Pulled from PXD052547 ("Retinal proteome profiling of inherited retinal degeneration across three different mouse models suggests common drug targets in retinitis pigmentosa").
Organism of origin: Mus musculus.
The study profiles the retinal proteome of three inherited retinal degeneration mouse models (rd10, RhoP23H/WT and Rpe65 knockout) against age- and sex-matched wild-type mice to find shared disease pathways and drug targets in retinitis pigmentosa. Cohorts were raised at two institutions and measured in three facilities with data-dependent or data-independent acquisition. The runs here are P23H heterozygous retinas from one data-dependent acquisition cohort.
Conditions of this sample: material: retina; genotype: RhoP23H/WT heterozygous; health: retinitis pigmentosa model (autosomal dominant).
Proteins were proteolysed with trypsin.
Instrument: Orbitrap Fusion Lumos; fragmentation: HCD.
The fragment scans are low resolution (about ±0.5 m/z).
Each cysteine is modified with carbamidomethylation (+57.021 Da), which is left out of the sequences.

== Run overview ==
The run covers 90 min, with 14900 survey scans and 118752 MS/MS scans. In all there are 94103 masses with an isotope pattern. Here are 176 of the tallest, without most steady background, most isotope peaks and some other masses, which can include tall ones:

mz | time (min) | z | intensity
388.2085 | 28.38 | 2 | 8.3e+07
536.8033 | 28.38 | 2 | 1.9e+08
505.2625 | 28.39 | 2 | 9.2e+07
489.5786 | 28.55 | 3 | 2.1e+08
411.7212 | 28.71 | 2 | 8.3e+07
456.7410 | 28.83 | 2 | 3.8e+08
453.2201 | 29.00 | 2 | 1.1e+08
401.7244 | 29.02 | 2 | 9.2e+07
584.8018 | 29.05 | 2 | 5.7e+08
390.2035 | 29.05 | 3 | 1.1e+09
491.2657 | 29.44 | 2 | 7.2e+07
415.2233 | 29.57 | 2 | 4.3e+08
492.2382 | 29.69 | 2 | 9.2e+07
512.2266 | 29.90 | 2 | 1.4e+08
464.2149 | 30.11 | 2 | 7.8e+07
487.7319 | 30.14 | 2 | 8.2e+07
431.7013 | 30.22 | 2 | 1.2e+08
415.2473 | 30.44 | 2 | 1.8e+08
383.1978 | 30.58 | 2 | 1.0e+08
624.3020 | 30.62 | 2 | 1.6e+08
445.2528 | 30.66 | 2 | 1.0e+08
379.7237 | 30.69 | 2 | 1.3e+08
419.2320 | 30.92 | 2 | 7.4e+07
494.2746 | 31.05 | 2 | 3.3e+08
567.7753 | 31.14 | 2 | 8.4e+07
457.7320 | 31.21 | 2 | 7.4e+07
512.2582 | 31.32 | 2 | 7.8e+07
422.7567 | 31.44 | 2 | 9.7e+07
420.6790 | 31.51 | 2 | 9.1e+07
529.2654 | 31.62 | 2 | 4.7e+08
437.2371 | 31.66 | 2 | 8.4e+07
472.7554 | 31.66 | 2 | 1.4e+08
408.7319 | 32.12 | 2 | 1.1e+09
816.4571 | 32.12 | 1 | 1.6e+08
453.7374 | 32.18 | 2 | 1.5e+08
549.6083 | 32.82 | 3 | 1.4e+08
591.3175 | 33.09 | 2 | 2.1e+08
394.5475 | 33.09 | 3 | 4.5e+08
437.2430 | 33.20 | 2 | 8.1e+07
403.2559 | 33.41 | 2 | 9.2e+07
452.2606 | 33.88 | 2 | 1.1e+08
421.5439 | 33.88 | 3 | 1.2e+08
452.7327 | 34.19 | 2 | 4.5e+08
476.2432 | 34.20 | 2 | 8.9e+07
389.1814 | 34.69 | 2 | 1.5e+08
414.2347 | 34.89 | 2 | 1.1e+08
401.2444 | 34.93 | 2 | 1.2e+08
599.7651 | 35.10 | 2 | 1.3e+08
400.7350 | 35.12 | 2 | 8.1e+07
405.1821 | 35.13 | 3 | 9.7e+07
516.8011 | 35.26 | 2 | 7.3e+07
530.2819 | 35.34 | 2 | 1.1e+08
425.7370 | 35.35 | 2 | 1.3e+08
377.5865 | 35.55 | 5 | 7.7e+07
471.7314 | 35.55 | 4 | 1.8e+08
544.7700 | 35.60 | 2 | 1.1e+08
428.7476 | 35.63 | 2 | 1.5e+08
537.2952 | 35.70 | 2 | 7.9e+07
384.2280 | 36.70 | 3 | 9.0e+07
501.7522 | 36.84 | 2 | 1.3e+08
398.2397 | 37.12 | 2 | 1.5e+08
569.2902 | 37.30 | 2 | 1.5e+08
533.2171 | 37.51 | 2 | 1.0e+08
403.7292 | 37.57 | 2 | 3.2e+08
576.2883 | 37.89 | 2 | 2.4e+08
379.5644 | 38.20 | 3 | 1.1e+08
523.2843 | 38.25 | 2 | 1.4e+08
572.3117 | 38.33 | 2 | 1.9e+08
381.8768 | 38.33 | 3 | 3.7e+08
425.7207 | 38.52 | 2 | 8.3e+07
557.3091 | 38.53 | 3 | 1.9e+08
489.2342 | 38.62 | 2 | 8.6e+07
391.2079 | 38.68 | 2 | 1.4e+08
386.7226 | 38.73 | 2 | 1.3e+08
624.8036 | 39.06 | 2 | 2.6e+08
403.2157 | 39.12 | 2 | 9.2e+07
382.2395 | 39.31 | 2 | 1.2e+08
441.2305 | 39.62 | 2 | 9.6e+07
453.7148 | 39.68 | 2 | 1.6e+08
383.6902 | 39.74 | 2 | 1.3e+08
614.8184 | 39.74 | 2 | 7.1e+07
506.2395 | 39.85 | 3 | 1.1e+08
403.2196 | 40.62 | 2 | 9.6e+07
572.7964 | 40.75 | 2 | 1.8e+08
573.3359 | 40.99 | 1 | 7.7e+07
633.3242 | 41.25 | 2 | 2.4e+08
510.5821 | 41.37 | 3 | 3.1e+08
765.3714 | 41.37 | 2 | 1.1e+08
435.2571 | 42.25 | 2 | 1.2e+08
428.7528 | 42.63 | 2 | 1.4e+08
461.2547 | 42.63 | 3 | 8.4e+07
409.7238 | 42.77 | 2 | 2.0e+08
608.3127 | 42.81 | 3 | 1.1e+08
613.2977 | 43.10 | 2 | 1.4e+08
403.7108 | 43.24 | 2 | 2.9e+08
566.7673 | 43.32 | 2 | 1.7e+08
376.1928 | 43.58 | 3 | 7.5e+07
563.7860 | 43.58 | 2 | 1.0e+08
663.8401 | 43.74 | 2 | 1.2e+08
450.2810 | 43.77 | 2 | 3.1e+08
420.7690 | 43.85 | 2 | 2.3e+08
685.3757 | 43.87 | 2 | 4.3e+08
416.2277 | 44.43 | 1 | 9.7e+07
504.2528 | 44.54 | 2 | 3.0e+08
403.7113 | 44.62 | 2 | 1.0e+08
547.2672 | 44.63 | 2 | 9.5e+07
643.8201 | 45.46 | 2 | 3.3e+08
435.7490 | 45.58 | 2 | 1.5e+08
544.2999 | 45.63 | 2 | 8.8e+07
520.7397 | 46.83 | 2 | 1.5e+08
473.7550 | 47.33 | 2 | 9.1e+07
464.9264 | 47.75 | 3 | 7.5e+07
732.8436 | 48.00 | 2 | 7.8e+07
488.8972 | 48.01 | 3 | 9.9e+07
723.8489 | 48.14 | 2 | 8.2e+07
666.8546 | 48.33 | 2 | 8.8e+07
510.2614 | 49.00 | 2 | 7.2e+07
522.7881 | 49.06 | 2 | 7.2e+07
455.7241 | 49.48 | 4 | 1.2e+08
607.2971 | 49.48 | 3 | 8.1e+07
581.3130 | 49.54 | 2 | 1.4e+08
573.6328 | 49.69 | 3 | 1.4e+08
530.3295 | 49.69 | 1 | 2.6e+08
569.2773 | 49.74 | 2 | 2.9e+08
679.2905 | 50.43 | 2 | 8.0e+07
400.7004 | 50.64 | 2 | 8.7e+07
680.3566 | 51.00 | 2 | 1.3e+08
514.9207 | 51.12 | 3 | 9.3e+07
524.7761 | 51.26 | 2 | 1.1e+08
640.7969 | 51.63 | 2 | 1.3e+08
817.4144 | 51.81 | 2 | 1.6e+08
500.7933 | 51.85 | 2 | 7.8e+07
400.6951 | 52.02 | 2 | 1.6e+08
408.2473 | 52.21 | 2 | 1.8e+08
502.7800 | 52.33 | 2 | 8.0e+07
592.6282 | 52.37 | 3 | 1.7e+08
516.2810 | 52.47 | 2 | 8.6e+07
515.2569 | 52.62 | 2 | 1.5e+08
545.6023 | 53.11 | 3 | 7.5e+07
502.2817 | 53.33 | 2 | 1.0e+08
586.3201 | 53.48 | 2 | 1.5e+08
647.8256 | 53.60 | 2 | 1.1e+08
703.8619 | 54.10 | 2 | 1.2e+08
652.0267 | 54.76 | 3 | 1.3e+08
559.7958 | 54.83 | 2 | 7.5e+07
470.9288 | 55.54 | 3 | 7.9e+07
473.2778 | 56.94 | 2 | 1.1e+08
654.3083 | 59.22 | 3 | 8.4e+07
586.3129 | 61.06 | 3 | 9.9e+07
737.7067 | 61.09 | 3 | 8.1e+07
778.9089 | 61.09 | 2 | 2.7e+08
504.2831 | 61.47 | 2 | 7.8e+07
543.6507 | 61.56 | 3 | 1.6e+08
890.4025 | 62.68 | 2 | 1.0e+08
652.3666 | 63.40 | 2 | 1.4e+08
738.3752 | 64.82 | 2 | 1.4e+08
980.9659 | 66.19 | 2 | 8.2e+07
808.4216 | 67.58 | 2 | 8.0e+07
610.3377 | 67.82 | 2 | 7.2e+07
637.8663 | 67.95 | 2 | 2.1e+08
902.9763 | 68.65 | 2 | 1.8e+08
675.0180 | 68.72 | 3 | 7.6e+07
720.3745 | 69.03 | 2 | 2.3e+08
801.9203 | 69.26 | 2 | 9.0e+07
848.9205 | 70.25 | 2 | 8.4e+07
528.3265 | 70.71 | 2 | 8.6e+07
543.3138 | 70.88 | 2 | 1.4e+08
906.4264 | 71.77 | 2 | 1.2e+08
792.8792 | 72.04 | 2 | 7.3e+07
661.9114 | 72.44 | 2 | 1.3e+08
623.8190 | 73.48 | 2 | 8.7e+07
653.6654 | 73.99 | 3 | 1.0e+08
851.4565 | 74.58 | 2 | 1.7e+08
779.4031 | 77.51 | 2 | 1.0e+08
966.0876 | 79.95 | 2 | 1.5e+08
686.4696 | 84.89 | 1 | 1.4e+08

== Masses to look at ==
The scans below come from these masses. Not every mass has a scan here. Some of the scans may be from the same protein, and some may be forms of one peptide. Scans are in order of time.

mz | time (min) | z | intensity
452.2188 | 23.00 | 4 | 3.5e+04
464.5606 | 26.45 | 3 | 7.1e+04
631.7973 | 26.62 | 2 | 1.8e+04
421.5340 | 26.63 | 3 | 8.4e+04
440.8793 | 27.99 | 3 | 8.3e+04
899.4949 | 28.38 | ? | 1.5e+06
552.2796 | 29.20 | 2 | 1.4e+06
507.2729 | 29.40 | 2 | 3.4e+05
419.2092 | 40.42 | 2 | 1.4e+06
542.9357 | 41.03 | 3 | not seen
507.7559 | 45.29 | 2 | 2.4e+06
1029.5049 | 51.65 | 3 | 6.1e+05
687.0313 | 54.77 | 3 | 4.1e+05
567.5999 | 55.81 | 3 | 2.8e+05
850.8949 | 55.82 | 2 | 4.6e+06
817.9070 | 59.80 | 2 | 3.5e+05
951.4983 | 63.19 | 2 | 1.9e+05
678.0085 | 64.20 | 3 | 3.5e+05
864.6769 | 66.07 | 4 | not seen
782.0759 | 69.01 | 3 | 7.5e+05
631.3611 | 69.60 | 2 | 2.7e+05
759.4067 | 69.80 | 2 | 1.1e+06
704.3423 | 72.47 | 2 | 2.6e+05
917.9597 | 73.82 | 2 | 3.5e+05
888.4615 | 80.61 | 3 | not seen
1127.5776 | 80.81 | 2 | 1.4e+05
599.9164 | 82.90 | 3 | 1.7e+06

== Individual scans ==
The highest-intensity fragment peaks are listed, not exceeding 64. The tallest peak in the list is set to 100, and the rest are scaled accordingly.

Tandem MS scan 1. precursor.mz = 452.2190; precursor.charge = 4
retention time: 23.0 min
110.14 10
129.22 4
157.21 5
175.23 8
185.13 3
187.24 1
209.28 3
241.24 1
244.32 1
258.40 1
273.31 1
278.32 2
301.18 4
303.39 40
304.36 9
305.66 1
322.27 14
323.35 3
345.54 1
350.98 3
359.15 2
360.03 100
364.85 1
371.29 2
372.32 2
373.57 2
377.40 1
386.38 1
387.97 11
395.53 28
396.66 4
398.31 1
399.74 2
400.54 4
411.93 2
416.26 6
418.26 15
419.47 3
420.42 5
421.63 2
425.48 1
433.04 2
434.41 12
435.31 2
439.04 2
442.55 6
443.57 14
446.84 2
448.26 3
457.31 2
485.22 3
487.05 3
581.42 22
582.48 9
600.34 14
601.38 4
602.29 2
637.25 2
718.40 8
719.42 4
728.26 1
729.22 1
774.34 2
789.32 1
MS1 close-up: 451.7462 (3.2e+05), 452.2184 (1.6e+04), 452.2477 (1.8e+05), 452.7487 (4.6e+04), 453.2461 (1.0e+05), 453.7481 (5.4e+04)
Best hit: VCLGSEQTVGADTAQNR
Probability correct: 60%
Could also be: EGNLHMIPDTPPAEER 10%
More than one peptide fits the precursor and some of the fragments.
Peak assignments, taking the likeliest candidate:
m/z 175.23: y1
m/z 209.28: y3++
m/z 387.97: b7++ or y7++
m/z 600.34: b12-H2O++

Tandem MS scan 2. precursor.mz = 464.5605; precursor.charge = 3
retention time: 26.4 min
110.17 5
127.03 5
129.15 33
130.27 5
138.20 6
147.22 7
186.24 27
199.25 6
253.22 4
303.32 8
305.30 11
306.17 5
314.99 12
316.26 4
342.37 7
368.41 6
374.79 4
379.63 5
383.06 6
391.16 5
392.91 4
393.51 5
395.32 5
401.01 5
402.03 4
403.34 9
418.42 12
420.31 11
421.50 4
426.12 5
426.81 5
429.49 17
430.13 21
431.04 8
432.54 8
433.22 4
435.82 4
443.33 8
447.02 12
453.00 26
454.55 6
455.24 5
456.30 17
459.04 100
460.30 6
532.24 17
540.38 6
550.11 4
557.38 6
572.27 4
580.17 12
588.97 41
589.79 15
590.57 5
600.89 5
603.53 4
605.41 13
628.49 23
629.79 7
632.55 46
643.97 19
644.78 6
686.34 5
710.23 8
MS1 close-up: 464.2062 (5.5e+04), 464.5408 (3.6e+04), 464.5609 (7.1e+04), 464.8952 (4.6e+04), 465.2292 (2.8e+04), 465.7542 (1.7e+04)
Best hit: KSPEN[Deamidated]TEGKDGTK
Probability correct: 85%
Peak assignments:
m/z 129.15: y1-H2O
m/z 147.22: y1
m/z 303.32: y6++
m/z 305.30: y3
m/z 403.34: y4-NH3
m/z 418.42: y8++
m/z 420.31: y4
m/z 421.50: y4 isotope
m/z 459.04: p-H2O+++
m/z 557.38: b5
m/z 588.97: y11++
m/z 605.41: y6
m/z 632.55: y12++

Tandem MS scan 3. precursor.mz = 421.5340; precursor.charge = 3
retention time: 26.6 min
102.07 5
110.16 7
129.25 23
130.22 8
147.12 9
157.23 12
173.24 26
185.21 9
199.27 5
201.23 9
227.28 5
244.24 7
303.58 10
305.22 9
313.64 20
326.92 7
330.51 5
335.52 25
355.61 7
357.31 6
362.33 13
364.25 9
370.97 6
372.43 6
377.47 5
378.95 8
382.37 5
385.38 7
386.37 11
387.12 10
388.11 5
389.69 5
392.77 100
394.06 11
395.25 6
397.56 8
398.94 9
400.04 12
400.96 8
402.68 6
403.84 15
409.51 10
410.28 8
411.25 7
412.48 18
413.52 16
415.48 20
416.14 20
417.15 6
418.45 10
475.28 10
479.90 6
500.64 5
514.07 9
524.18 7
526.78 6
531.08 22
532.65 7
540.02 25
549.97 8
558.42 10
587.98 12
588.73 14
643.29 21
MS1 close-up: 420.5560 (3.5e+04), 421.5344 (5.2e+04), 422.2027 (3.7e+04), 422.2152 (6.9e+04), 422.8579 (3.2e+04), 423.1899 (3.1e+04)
Relative to scan 2, the neutral mass is about 129.08 Da lighter. Shared peaks include scan 2's y1, y3 and y8++.
Best hit: SPENTEGKDGTK
Probability correct: 99%
Peak assignments:
m/z 147.12: y1
m/z 185.21: b2
m/z 305.22: y3
m/z 392.77: y11+++
m/z 418.45: y8++
m/z 475.28: y9++
m/z 479.90: b9++
m/z 540.02: y10++

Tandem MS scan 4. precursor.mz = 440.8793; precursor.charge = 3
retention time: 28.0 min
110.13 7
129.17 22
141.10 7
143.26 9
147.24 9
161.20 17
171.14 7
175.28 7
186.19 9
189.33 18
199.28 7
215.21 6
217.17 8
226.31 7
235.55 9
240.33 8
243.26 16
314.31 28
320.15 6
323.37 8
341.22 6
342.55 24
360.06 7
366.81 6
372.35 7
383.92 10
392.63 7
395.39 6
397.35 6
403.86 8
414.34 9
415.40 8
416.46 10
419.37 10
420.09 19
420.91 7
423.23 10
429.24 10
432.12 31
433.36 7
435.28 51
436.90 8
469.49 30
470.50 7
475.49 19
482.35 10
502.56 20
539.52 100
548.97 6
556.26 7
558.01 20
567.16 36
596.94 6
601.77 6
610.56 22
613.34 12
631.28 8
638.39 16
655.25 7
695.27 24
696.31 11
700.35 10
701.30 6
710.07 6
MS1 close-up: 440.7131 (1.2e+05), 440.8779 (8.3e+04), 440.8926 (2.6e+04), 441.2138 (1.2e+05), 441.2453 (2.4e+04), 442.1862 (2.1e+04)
Best hit: TSEDTSSGSPPKK
Probability correct: 99%
Peak assignments:
m/z 147.24: y1
m/z 161.20: a2
m/z 171.14: b2-H2O
m/z 189.33: b2
m/z 235.55: y4++
m/z 372.35: y3
m/z 435.28: p-H2O+++
m/z 469.49: y4
m/z 470.50: y4 isotope
m/z 475.49: b10++
m/z 502.56: y10++
m/z 539.52: y5-NH3
m/z 567.16: y11++
m/z 610.56: y12++
m/z 613.34: y6
m/z 700.35: y7
m/z 701.30: y7 isotope

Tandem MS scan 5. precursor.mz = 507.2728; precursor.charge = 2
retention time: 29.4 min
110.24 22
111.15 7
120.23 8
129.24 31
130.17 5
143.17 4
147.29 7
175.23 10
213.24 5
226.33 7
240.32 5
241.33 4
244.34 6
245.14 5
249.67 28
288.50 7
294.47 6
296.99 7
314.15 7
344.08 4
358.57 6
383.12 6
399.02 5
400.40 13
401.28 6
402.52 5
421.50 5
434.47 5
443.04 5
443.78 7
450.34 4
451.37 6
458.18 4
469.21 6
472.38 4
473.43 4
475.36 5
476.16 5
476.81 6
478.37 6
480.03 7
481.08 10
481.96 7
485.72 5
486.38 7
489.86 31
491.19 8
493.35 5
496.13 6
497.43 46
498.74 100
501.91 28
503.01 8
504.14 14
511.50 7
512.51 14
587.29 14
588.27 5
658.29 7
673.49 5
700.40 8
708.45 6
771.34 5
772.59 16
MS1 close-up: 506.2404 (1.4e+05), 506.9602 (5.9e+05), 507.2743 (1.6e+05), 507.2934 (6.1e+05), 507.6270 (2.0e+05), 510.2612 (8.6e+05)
Best hit: QNALTQNPK
Probability correct: 99%
Peak assignments:
m/z 129.24: y1-H2O
m/z 147.29: y1
m/z 244.34: y2
m/z 314.15: b3
m/z 486.38: y4
m/z 498.74: p-H2O++
m/z 587.29: y5
m/z 588.27: y5 isotope
m/z 700.40: y6

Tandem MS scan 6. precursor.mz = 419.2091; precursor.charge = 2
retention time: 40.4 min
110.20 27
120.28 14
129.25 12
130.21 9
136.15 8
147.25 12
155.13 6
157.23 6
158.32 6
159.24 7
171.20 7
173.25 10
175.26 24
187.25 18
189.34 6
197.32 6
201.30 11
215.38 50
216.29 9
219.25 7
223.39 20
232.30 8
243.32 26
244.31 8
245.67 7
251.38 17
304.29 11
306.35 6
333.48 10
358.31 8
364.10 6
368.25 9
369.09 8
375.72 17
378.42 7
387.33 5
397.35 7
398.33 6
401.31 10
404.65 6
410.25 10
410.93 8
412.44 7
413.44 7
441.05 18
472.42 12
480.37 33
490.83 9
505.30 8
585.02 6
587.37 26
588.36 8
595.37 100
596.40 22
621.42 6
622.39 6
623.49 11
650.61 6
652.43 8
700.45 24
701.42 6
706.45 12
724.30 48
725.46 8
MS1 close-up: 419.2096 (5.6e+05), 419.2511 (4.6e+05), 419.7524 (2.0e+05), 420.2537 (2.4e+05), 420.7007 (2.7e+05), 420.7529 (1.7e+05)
Best hit: LEDFTGR
Probability correct: 99%
Peak assignments:
m/z 120.28: F immonium
m/z 157.23: y1-H2O
m/z 175.26: y1
m/z 215.38: a2
m/z 232.30: y2
m/z 243.32: b2
m/z 333.48: y3
m/z 358.31: b3
m/z 410.25: p-H2O++
m/z 480.37: y4
m/z 505.30: b4
m/z 595.37: y5
m/z 596.40: y5 isotope
m/z 706.45: y6-H2O
m/z 724.30: y6
m/z 725.46: y6 isotope

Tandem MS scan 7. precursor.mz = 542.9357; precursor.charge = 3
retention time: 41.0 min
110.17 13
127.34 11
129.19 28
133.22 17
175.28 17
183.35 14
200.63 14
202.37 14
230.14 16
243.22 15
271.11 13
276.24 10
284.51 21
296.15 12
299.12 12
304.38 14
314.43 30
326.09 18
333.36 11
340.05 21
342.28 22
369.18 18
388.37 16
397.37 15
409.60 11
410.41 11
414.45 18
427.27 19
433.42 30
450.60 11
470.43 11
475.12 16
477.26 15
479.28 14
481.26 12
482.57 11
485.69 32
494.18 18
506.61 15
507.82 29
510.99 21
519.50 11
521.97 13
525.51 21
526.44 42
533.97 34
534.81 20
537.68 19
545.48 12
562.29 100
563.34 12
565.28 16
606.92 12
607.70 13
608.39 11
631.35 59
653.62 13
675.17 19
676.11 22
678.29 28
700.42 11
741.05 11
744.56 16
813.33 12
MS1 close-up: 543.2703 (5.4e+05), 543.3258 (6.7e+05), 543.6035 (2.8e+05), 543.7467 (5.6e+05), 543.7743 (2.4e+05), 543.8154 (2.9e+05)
Best hit: IVHSGLACNIEEER
Probability correct: 99%
Peak assignments:
m/z 110.17: H immonium
m/z 175.28: y1
m/z 304.38: b6++ or y2
m/z 433.42: y3
m/z 475.12: y7++
m/z 494.18: b5
m/z 510.99: y8++
m/z 562.29: y4
m/z 563.34: y4 isotope
m/z 675.17: y5
m/z 678.29: b7

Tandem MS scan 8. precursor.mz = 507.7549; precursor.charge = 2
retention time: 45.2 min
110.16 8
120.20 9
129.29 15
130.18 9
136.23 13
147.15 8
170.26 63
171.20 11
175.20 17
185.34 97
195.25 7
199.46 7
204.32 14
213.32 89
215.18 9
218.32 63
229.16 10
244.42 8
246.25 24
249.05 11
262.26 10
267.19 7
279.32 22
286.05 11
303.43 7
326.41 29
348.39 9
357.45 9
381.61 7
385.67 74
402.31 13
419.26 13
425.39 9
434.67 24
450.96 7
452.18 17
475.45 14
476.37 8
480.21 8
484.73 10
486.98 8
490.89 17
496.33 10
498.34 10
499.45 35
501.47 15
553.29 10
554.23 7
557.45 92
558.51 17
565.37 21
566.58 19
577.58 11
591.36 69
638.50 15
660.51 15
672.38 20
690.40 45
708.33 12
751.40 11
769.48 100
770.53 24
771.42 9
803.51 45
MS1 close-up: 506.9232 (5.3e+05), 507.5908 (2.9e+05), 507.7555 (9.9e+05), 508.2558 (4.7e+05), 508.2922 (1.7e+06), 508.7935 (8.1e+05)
Best hit: none found

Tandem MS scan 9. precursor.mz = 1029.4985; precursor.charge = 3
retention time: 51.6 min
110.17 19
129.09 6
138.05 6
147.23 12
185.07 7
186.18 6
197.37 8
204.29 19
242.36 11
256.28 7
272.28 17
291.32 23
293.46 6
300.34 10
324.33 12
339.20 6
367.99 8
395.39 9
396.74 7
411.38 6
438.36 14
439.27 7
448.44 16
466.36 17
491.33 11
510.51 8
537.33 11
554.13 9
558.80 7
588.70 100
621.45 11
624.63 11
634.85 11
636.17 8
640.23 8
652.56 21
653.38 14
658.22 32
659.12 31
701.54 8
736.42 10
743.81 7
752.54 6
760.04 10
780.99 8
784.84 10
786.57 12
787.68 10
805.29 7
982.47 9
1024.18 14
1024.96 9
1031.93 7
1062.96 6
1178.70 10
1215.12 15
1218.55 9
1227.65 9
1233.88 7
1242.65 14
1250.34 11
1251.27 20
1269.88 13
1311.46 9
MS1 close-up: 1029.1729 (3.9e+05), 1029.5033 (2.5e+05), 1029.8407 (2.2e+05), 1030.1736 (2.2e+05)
Best hit: AAVSHWQ[Deamidated]QQSYLDSGIHSGATTTAPSLSGK
Probability correct: 30%
Could also be: AAVSHWQQ[Deamidated]QSYLDSGIHSGATTTAPSLSGK 10%; AAVSHWQQQ[Deamidated]SYLDSGIHSGATTTAPSLSGK 10%
The fragments leave the site open.
Peak assignments, taking the likeliest candidate:
m/z 110.17: H immonium
m/z 129.09: y1-H2O
m/z 147.23: y1
m/z 204.29: y2
m/z 242.36: b3
m/z 291.32: y3
m/z 438.36: a5
m/z 448.44: b5-H2O
m/z 466.36: b5
m/z 491.33: y5
m/z 588.70: y6
m/z 652.56: b6
m/z 658.22: y14++
m/z 786.57: y17++
m/z 982.47: y20++ or y28+++
m/z 1062.96: b20++
m/z 1218.55: y24++
m/z 1250.34: b24++
m/z 1311.46: y25++

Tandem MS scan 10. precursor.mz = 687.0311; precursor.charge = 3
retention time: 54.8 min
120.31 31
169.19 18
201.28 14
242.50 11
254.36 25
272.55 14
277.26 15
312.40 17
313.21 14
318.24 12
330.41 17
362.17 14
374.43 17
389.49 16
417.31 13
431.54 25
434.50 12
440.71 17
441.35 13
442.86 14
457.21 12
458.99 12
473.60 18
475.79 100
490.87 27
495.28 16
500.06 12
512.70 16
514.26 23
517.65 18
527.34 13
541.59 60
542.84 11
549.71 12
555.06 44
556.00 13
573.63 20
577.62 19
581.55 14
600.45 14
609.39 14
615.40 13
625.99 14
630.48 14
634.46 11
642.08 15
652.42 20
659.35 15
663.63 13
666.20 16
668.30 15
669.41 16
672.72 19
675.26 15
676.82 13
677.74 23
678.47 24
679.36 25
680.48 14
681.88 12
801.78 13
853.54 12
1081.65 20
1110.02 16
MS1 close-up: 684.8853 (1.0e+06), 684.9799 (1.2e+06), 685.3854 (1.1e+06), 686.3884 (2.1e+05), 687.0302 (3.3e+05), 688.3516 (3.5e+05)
Best hit: RPPPEQQFEPPLQ[Deamidated]PLER
Probability correct: 45%
Could also be: RPPPEQQFEPPLQPLER isolated at M+1 35%
The 1 Da shift has two readings: isotope or deamidation.
Peak assignments, taking the likeliest candidate:
m/z 120.31: F immonium
m/z 254.36: b2
m/z 417.31: y3
m/z 475.79: y8++
m/z 490.87: b8++
m/z 514.26: y4
m/z 555.06: b9++
m/z 577.62: b5
m/z 652.42: b11++
m/z 853.54: y7

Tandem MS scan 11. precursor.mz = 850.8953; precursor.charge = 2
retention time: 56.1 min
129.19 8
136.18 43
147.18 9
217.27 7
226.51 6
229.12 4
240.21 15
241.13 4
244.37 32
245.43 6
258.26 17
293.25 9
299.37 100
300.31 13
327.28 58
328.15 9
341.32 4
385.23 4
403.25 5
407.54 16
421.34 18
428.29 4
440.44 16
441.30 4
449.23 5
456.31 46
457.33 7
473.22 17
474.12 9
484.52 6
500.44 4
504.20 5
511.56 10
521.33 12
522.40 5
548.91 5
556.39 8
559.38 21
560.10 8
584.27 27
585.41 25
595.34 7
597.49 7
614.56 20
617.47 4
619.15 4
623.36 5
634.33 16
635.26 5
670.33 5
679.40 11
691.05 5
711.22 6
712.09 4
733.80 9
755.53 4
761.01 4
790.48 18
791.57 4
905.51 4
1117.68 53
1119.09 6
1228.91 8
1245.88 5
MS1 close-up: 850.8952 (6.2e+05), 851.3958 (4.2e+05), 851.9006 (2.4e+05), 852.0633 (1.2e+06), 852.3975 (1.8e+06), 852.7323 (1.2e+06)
Best hit: YYEQPDN[Deamidated]GVLNYPK
Probability correct: 99%
Peak assignments:
m/z 129.19: y1-H2O
m/z 147.18: y1
m/z 244.37: y2
m/z 299.37: a2
m/z 327.28: b2
m/z 407.54: y3
m/z 428.29: a3
m/z 456.31: b3
m/z 457.33: b3 isotope
m/z 504.20: y4-NH3
m/z 521.33: y4
m/z 522.40: y4 isotope
m/z 556.39: a4
m/z 559.38: y10++
m/z 584.27: b4
m/z 614.56: y11-H2O++
m/z 617.47: y5-NH3
m/z 623.36: y11++
m/z 634.33: y5
m/z 635.26: y5 isotope
m/z 733.80: y6
m/z 790.48: y7
m/z 791.57: y7 isotope
m/z 905.51: y8
m/z 1117.68: y10
m/z 1245.88: y11

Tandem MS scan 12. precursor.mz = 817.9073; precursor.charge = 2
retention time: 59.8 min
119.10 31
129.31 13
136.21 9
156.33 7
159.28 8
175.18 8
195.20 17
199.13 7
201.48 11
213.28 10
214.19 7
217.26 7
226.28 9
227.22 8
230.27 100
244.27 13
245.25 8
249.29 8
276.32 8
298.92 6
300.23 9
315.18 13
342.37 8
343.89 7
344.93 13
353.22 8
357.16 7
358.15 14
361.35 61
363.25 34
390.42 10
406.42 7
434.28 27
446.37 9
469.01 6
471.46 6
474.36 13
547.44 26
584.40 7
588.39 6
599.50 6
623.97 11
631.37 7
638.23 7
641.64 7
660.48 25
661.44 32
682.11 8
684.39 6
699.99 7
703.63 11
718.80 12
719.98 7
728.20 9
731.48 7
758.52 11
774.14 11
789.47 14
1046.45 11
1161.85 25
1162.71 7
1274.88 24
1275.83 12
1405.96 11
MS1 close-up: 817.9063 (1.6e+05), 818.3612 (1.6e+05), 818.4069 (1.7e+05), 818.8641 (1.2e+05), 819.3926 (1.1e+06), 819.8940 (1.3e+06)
Best hit: TQMLDQEELLASTR
Probability correct: 99%
Peak assignments:
m/z 175.18: y1
m/z 213.28: b2-NH3
m/z 230.27: b2
m/z 276.32: y2
m/z 361.35: b3
m/z 363.25: y3
m/z 434.28: y4
m/z 446.37: a4
m/z 474.36: b4
m/z 547.44: y5
m/z 638.23: y11++
m/z 660.48: y6
m/z 703.63: y12++
m/z 758.52: y13-H2O++
m/z 789.47: y7
m/z 1046.45: y9
m/z 1161.85: y10
m/z 1162.71: y10 isotope
m/z 1274.88: y11
m/z 1275.83: y11 isotope
m/z 1405.96: y12

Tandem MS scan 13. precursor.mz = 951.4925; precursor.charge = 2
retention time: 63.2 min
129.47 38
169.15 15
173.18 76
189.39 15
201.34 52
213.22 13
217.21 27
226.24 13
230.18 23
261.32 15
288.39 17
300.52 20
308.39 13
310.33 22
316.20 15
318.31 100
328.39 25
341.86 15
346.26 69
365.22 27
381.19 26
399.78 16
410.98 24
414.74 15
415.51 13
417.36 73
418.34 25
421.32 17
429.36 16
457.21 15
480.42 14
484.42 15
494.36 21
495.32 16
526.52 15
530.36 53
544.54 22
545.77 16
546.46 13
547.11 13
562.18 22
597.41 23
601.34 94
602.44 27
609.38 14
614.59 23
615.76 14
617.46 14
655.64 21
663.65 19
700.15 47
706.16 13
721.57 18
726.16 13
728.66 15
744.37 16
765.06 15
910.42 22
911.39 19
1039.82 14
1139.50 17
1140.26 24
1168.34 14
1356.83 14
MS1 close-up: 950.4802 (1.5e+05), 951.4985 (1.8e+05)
Best hit: TVSEESETQ[Deamidated]PLVALVGNK
Probability correct: 85%
Could also be: TVSEESETQPLVALVGNK isolated at M+1 5%
The 1 Da shift has two readings: isotope or deamidation.
Peak assignments, taking the likeliest candidate:
m/z 173.18: a2
m/z 201.34: b2
m/z 261.32: y2
m/z 288.39: b3
m/z 318.31: y3
m/z 417.36: y4 or b4
m/z 530.36: y5
m/z 546.46: b5
m/z 601.34: y6
m/z 602.44: y6 isotope
m/z 700.15: y7
m/z 744.37: b7-H2O
m/z 910.42: y9
m/z 1039.82: y10
m/z 1356.83: y13

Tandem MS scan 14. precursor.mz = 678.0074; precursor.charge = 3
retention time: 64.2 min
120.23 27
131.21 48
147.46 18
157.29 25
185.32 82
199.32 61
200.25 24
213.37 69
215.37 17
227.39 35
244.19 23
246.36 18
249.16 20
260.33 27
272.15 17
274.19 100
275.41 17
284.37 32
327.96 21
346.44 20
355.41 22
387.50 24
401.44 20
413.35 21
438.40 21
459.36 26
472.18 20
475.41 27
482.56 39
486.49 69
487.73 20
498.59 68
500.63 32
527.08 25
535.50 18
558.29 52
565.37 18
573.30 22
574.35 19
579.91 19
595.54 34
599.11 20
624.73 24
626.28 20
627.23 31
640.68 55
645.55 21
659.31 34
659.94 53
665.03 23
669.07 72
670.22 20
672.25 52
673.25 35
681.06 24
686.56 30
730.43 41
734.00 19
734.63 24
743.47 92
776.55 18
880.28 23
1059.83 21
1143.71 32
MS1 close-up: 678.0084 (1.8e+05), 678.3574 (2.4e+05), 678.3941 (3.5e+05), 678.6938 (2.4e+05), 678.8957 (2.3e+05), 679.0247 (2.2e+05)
Best hit: ICYEEDEHILGVVGGTLK
Probability correct: 99%
Peak assignments:
m/z 260.33: y2
m/z 274.19: b2
m/z 413.35: y9-H2O++
m/z 475.41: y5
m/z 595.54: b9++
m/z 640.68: y17+++
m/z 672.25: p-H2O+++
m/z 730.43: y8
m/z 734.00: y14++
m/z 880.28: y16++

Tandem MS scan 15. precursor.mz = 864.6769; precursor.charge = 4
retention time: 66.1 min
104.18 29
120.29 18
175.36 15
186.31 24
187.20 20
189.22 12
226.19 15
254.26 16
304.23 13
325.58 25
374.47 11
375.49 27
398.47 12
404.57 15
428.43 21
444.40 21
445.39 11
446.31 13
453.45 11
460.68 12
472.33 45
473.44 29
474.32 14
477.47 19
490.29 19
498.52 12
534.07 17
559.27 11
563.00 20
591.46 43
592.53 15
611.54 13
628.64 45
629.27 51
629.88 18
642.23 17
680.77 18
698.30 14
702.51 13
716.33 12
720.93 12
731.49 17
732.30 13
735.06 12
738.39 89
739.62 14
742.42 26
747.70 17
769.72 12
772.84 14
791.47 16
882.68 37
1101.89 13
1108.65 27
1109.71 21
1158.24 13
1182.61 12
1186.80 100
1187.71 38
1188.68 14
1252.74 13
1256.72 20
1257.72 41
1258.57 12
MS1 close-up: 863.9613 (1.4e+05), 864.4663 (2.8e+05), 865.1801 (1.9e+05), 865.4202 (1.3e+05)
Best hit: ANLEAFTADKDIAITSDKPAAAVGMAGSFTDAER isolated at M+1
Probability correct: 70%
Could also be: AN[Deamidated]LEAFTADKDIAITSDKPAAAVGMAGSFTDAER 10%
The 1 Da shift has two readings: isotope or deamidation.
Peak assignments, taking the likeliest candidate:
m/z 104.18: M immonium
m/z 120.29: F immonium
m/z 175.36: y1
m/z 186.31: b2
m/z 304.23: y2
m/z 375.49: y3
m/z 428.43: b4
m/z 472.33: y4-H2O
m/z 477.47: y9++
m/z 490.29: y4
m/z 591.46: y5
m/z 592.53: y5 isotope
m/z 628.64: b6-H2O
m/z 738.39: y6
m/z 747.70: b7
m/z 791.47: b24+++
m/z 882.68: y8

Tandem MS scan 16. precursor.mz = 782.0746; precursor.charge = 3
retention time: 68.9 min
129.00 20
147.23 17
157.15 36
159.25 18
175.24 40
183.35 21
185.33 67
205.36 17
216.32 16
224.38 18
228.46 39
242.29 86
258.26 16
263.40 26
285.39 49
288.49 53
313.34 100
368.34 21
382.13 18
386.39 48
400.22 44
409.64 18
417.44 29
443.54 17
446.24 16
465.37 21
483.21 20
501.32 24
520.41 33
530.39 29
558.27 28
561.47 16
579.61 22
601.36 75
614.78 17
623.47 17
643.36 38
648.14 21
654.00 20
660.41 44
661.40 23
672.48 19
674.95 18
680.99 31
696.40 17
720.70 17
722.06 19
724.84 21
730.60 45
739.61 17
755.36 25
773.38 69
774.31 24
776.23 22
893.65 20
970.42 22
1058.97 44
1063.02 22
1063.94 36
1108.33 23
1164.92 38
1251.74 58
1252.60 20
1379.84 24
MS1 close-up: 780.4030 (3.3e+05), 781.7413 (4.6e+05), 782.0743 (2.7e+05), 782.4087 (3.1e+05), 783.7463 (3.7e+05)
Best hit: GAVSAVQQELDKESGALVDEVAK isolated at M+1
Probability correct: 85%
Peak assignments:
m/z 129.00: b2 or y1-H2O
m/z 147.23: y1
m/z 159.25: y3++
m/z 228.46: b3
m/z 368.34: b5-H2O
m/z 386.39: b5
m/z 446.24: y4
m/z 561.47: y5
m/z 623.47: y12++
m/z 660.41: y6
m/z 661.40: y6 isotope
m/z 680.99: y13++
m/z 722.06: b14++
m/z 773.38: y7
m/z 774.31: y7 isotope
m/z 1058.97: y20++
m/z 1063.94: b21++
m/z 1108.33: y21++

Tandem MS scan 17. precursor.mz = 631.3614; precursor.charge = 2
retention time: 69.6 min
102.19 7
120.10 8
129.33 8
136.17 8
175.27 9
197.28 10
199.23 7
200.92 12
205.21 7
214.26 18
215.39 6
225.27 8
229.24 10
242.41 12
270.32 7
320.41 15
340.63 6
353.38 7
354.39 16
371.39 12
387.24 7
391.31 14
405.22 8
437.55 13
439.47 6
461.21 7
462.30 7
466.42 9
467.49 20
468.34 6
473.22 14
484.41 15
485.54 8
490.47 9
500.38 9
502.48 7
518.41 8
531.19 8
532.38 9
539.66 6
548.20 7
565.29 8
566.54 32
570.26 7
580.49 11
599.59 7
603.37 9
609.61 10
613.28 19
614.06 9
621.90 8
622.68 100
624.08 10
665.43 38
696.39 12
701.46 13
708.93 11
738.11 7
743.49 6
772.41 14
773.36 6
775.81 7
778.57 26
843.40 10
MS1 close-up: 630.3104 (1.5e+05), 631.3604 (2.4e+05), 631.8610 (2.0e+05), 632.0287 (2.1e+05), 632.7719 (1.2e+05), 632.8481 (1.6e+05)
Best hit: QLELLVEYVR
Probability correct: 99%
Peak assignments:
m/z 136.17: Y immonium
m/z 175.27: y1
m/z 214.26: a2
m/z 225.27: b2-NH3
m/z 242.41: b2
m/z 353.38: b3-H2O
m/z 354.39: b3-NH3
m/z 371.39: b3
m/z 437.55: y3 or y7-H2O++
m/z 466.42: b4-H2O
m/z 467.49: b4-NH3
m/z 468.34: b4-NH3 isotope
m/z 484.41: b4
m/z 566.54: y4
m/z 580.49: b5-NH3
m/z 622.68: p-H2O++
m/z 665.43: y5
m/z 696.39: b6
m/z 778.57: y6

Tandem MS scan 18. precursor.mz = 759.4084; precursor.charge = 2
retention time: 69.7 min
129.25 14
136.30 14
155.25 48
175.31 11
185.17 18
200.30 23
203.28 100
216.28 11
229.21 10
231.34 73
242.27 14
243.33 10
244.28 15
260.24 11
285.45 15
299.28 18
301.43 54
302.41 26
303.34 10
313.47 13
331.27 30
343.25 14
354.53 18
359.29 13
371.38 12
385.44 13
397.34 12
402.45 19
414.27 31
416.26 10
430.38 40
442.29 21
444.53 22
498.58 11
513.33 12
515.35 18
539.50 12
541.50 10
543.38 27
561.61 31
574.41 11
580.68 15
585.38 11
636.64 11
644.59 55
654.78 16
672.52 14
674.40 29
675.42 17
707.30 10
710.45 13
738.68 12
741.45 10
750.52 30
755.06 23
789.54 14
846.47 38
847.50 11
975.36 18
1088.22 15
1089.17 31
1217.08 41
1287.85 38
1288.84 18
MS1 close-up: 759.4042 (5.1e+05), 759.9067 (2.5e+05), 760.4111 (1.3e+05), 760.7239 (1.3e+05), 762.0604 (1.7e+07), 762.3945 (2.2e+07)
Best hit: VMAGALEGDLFIGPK
Probability correct: 50%
Could also be: VMAGALEGDIFIGPK 50%
The sequence fits with Ile and with Leu.
Peak assignments, taking the likeliest candidate:
m/z 129.25: y1-H2O
m/z 203.28: a2
m/z 231.34: b2
m/z 244.28: y2
m/z 301.43: y3
m/z 331.27: a4
m/z 359.29: b4
m/z 397.34: y4-NH3
m/z 402.45: a5
m/z 414.27: y4
m/z 430.38: b5
m/z 515.35: a6
m/z 543.38: b6
m/z 561.61: y5
m/z 580.68: y11++
m/z 644.59: y13++
m/z 672.52: b7
m/z 674.40: y6
m/z 675.42: y6 isotope
m/z 750.52: p-H2O++
m/z 789.54: y7
m/z 846.47: y8
m/z 847.50: y8 isotope
m/z 1217.08: y12
m/z 1287.85: y13
m/z 1288.84: y13 isotope

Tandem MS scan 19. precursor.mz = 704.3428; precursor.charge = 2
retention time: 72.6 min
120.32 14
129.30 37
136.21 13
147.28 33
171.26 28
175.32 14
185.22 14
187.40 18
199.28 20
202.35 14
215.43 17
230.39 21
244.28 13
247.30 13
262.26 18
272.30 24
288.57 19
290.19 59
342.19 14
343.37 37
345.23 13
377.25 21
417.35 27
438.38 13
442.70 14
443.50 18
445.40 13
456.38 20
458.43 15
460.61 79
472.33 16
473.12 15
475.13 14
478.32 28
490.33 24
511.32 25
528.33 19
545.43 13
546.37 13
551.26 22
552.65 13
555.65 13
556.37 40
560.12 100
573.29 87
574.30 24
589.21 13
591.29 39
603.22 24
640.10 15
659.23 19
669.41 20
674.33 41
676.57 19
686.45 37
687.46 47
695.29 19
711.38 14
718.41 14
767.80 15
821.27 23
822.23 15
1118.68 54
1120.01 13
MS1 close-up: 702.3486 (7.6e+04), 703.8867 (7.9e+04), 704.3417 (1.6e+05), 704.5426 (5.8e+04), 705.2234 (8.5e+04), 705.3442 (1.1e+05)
Best hit: ECPSIFAWEIR
Probability correct: 99%
Peak assignments:
m/z 120.32: F immonium
m/z 175.32: y1
m/z 262.26: a2
m/z 290.19: b2
m/z 417.35: y3
m/z 511.32: y8++
m/z 560.12: y9++
m/z 603.22: y4
m/z 640.10: y10++
m/z 674.33: y5
m/z 695.29: p-H2O++
m/z 821.27: y6
m/z 822.23: y6 isotope
m/z 1118.68: y9

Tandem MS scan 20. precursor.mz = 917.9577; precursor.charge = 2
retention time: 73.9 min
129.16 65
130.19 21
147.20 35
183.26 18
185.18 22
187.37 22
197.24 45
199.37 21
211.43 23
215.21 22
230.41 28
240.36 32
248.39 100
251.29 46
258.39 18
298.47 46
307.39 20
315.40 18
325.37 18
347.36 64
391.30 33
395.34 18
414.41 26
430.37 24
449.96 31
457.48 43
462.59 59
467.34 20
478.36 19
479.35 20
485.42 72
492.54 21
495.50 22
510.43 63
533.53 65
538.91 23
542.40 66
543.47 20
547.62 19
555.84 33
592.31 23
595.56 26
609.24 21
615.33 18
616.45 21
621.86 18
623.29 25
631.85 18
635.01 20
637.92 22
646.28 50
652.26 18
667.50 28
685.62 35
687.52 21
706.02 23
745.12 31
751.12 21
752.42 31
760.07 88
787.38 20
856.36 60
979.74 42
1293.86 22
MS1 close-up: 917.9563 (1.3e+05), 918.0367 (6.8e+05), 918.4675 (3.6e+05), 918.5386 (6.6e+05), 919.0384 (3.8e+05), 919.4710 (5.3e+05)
Best hit: ERKAAETQPHPQEEGK
Probability correct: 99%
Peak assignments:
m/z 129.16: y1-H2O
m/z 147.20: y1
m/z 258.39: a2
m/z 414.41: b3
m/z 462.59: y4
m/z 467.34: b4-H2O
m/z 485.42: b4
m/z 667.50: b6-H2O
m/z 685.62: b6
m/z 687.52: y6

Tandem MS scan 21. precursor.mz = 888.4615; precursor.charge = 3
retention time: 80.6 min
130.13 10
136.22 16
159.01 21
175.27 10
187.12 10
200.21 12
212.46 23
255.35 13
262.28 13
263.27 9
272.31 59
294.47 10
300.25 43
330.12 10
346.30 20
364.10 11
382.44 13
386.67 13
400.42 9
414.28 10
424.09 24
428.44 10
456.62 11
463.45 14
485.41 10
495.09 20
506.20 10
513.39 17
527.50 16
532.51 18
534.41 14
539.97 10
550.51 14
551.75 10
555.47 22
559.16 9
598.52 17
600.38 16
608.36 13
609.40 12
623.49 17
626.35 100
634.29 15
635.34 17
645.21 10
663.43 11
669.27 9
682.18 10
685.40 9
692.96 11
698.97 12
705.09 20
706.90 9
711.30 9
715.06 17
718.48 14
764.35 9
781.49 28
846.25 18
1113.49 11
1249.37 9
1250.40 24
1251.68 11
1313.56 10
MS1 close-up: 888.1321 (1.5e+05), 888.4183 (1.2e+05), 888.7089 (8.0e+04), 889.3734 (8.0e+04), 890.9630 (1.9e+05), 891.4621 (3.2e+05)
Best hit: unassigned

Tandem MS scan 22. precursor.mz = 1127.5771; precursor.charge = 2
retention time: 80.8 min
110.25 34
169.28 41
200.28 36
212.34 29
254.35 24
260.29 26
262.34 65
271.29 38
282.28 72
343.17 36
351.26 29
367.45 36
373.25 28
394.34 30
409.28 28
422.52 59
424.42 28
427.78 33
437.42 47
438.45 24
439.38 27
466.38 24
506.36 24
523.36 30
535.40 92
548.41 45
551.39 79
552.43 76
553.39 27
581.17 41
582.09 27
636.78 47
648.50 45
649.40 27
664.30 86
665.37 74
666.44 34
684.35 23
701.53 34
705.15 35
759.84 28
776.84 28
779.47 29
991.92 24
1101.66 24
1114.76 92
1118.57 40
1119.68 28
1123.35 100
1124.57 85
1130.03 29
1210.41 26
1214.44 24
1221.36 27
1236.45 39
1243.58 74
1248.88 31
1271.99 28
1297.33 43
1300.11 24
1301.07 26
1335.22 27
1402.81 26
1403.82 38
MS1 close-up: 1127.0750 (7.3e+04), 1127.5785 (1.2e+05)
Best hit: QAAPALLGEPLEGTELDEMLR isolated at M+1
Probability correct: 80%
Peak assignments:
m/z 200.28: b2
m/z 254.35: b3-NH3
m/z 271.29: b3
m/z 351.26: b4-NH3
m/z 439.38: b5
m/z 535.40: b6-NH3
m/z 548.41: y4
m/z 648.50: b7-NH3
m/z 1402.81: y12

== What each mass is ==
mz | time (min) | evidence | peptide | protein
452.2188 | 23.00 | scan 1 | VCLGSEQTVGADTAQNR (uncertain) | Uqcc1, if the peptide is right
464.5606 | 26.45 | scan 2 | KSPEN[Deamidated]TEGKDGTK | Hmgn3
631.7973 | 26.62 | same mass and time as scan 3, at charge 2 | SPENTEGKDGTK | Hmgn3
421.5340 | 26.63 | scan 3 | SPENTEGKDGTK | Hmgn3
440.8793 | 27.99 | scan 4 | TSEDTSSGSPPKK | Api5
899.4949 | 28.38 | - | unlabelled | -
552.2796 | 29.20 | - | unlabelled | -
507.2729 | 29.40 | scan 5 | QNALTQNPK | Mdga1
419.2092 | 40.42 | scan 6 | LEDFTGR | Gucy1a1
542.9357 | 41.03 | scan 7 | IVHSGLACNIEEER | Mdga2
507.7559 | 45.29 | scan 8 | unlabelled | -
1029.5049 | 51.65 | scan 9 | AAVSHWQ[Deamidated]QQSYLDSGIHSGATTTAPSLSGK (only a guess) | Ctnnb1, if the peptide is right
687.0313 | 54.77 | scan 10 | RPPPEQQFEPPLQ[Deamidated]PLER (uncertain) | Ado
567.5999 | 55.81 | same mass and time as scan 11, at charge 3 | YYEQPDN[Deamidated]GVLNYPK | Atp1b2
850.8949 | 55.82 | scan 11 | YYEQPDN[Deamidated]GVLNYPK | Atp1b2
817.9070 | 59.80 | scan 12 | TQMLDQEELLASTR | Kif5b
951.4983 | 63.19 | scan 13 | TVSEESETQ[Deamidated]PLVALVGNK | Rab28
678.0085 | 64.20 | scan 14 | ICYEEDEHILGVVGGTLK | Gucy1a1
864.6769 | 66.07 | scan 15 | ANLEAFTADKDIAITSDKPAAAVGMAGSFTDAER isolated at M+1 (uncertain) | Kif5b, if the peptide is right
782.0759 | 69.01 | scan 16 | GAVSAVQQELDKESGALVDEVAK isolated at M+1 | Metap2
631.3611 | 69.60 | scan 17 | QLELLVEYVR | Uqcc1
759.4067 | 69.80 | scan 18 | VMAGALEGDLFIGPK (I or L uncertain) | Actr1a (or a close relative)
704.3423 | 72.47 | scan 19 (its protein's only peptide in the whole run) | ECPSIFAWEIR | Pax6 (rests on one peptide)
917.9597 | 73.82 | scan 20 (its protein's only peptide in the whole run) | ERKAAETQPHPQEEGK | Cmya5 (rests on one peptide)
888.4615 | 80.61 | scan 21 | unlabelled | -
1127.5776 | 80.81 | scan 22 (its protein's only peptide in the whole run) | QAAPALLGEPLEGTELDEMLR isolated at M+1 (uncertain) | Cabp4, if the peptide is right (rests on one peptide)
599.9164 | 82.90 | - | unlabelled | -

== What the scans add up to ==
- Scans 2 and 3: 2 peptides of High mobility group nucleosome-binding domain-containing protein 3 (Hmgn3, Q9DCB1). These scans cover residues 5-17 of its 99 residues.
- Scans 6 and 14: 2 peptides of Guanylate cyclase soluble subunit alpha-1 (Gucy1a1, Q9ERL9). These scans cover residues 143-160 and 390-396 of its 691 residues.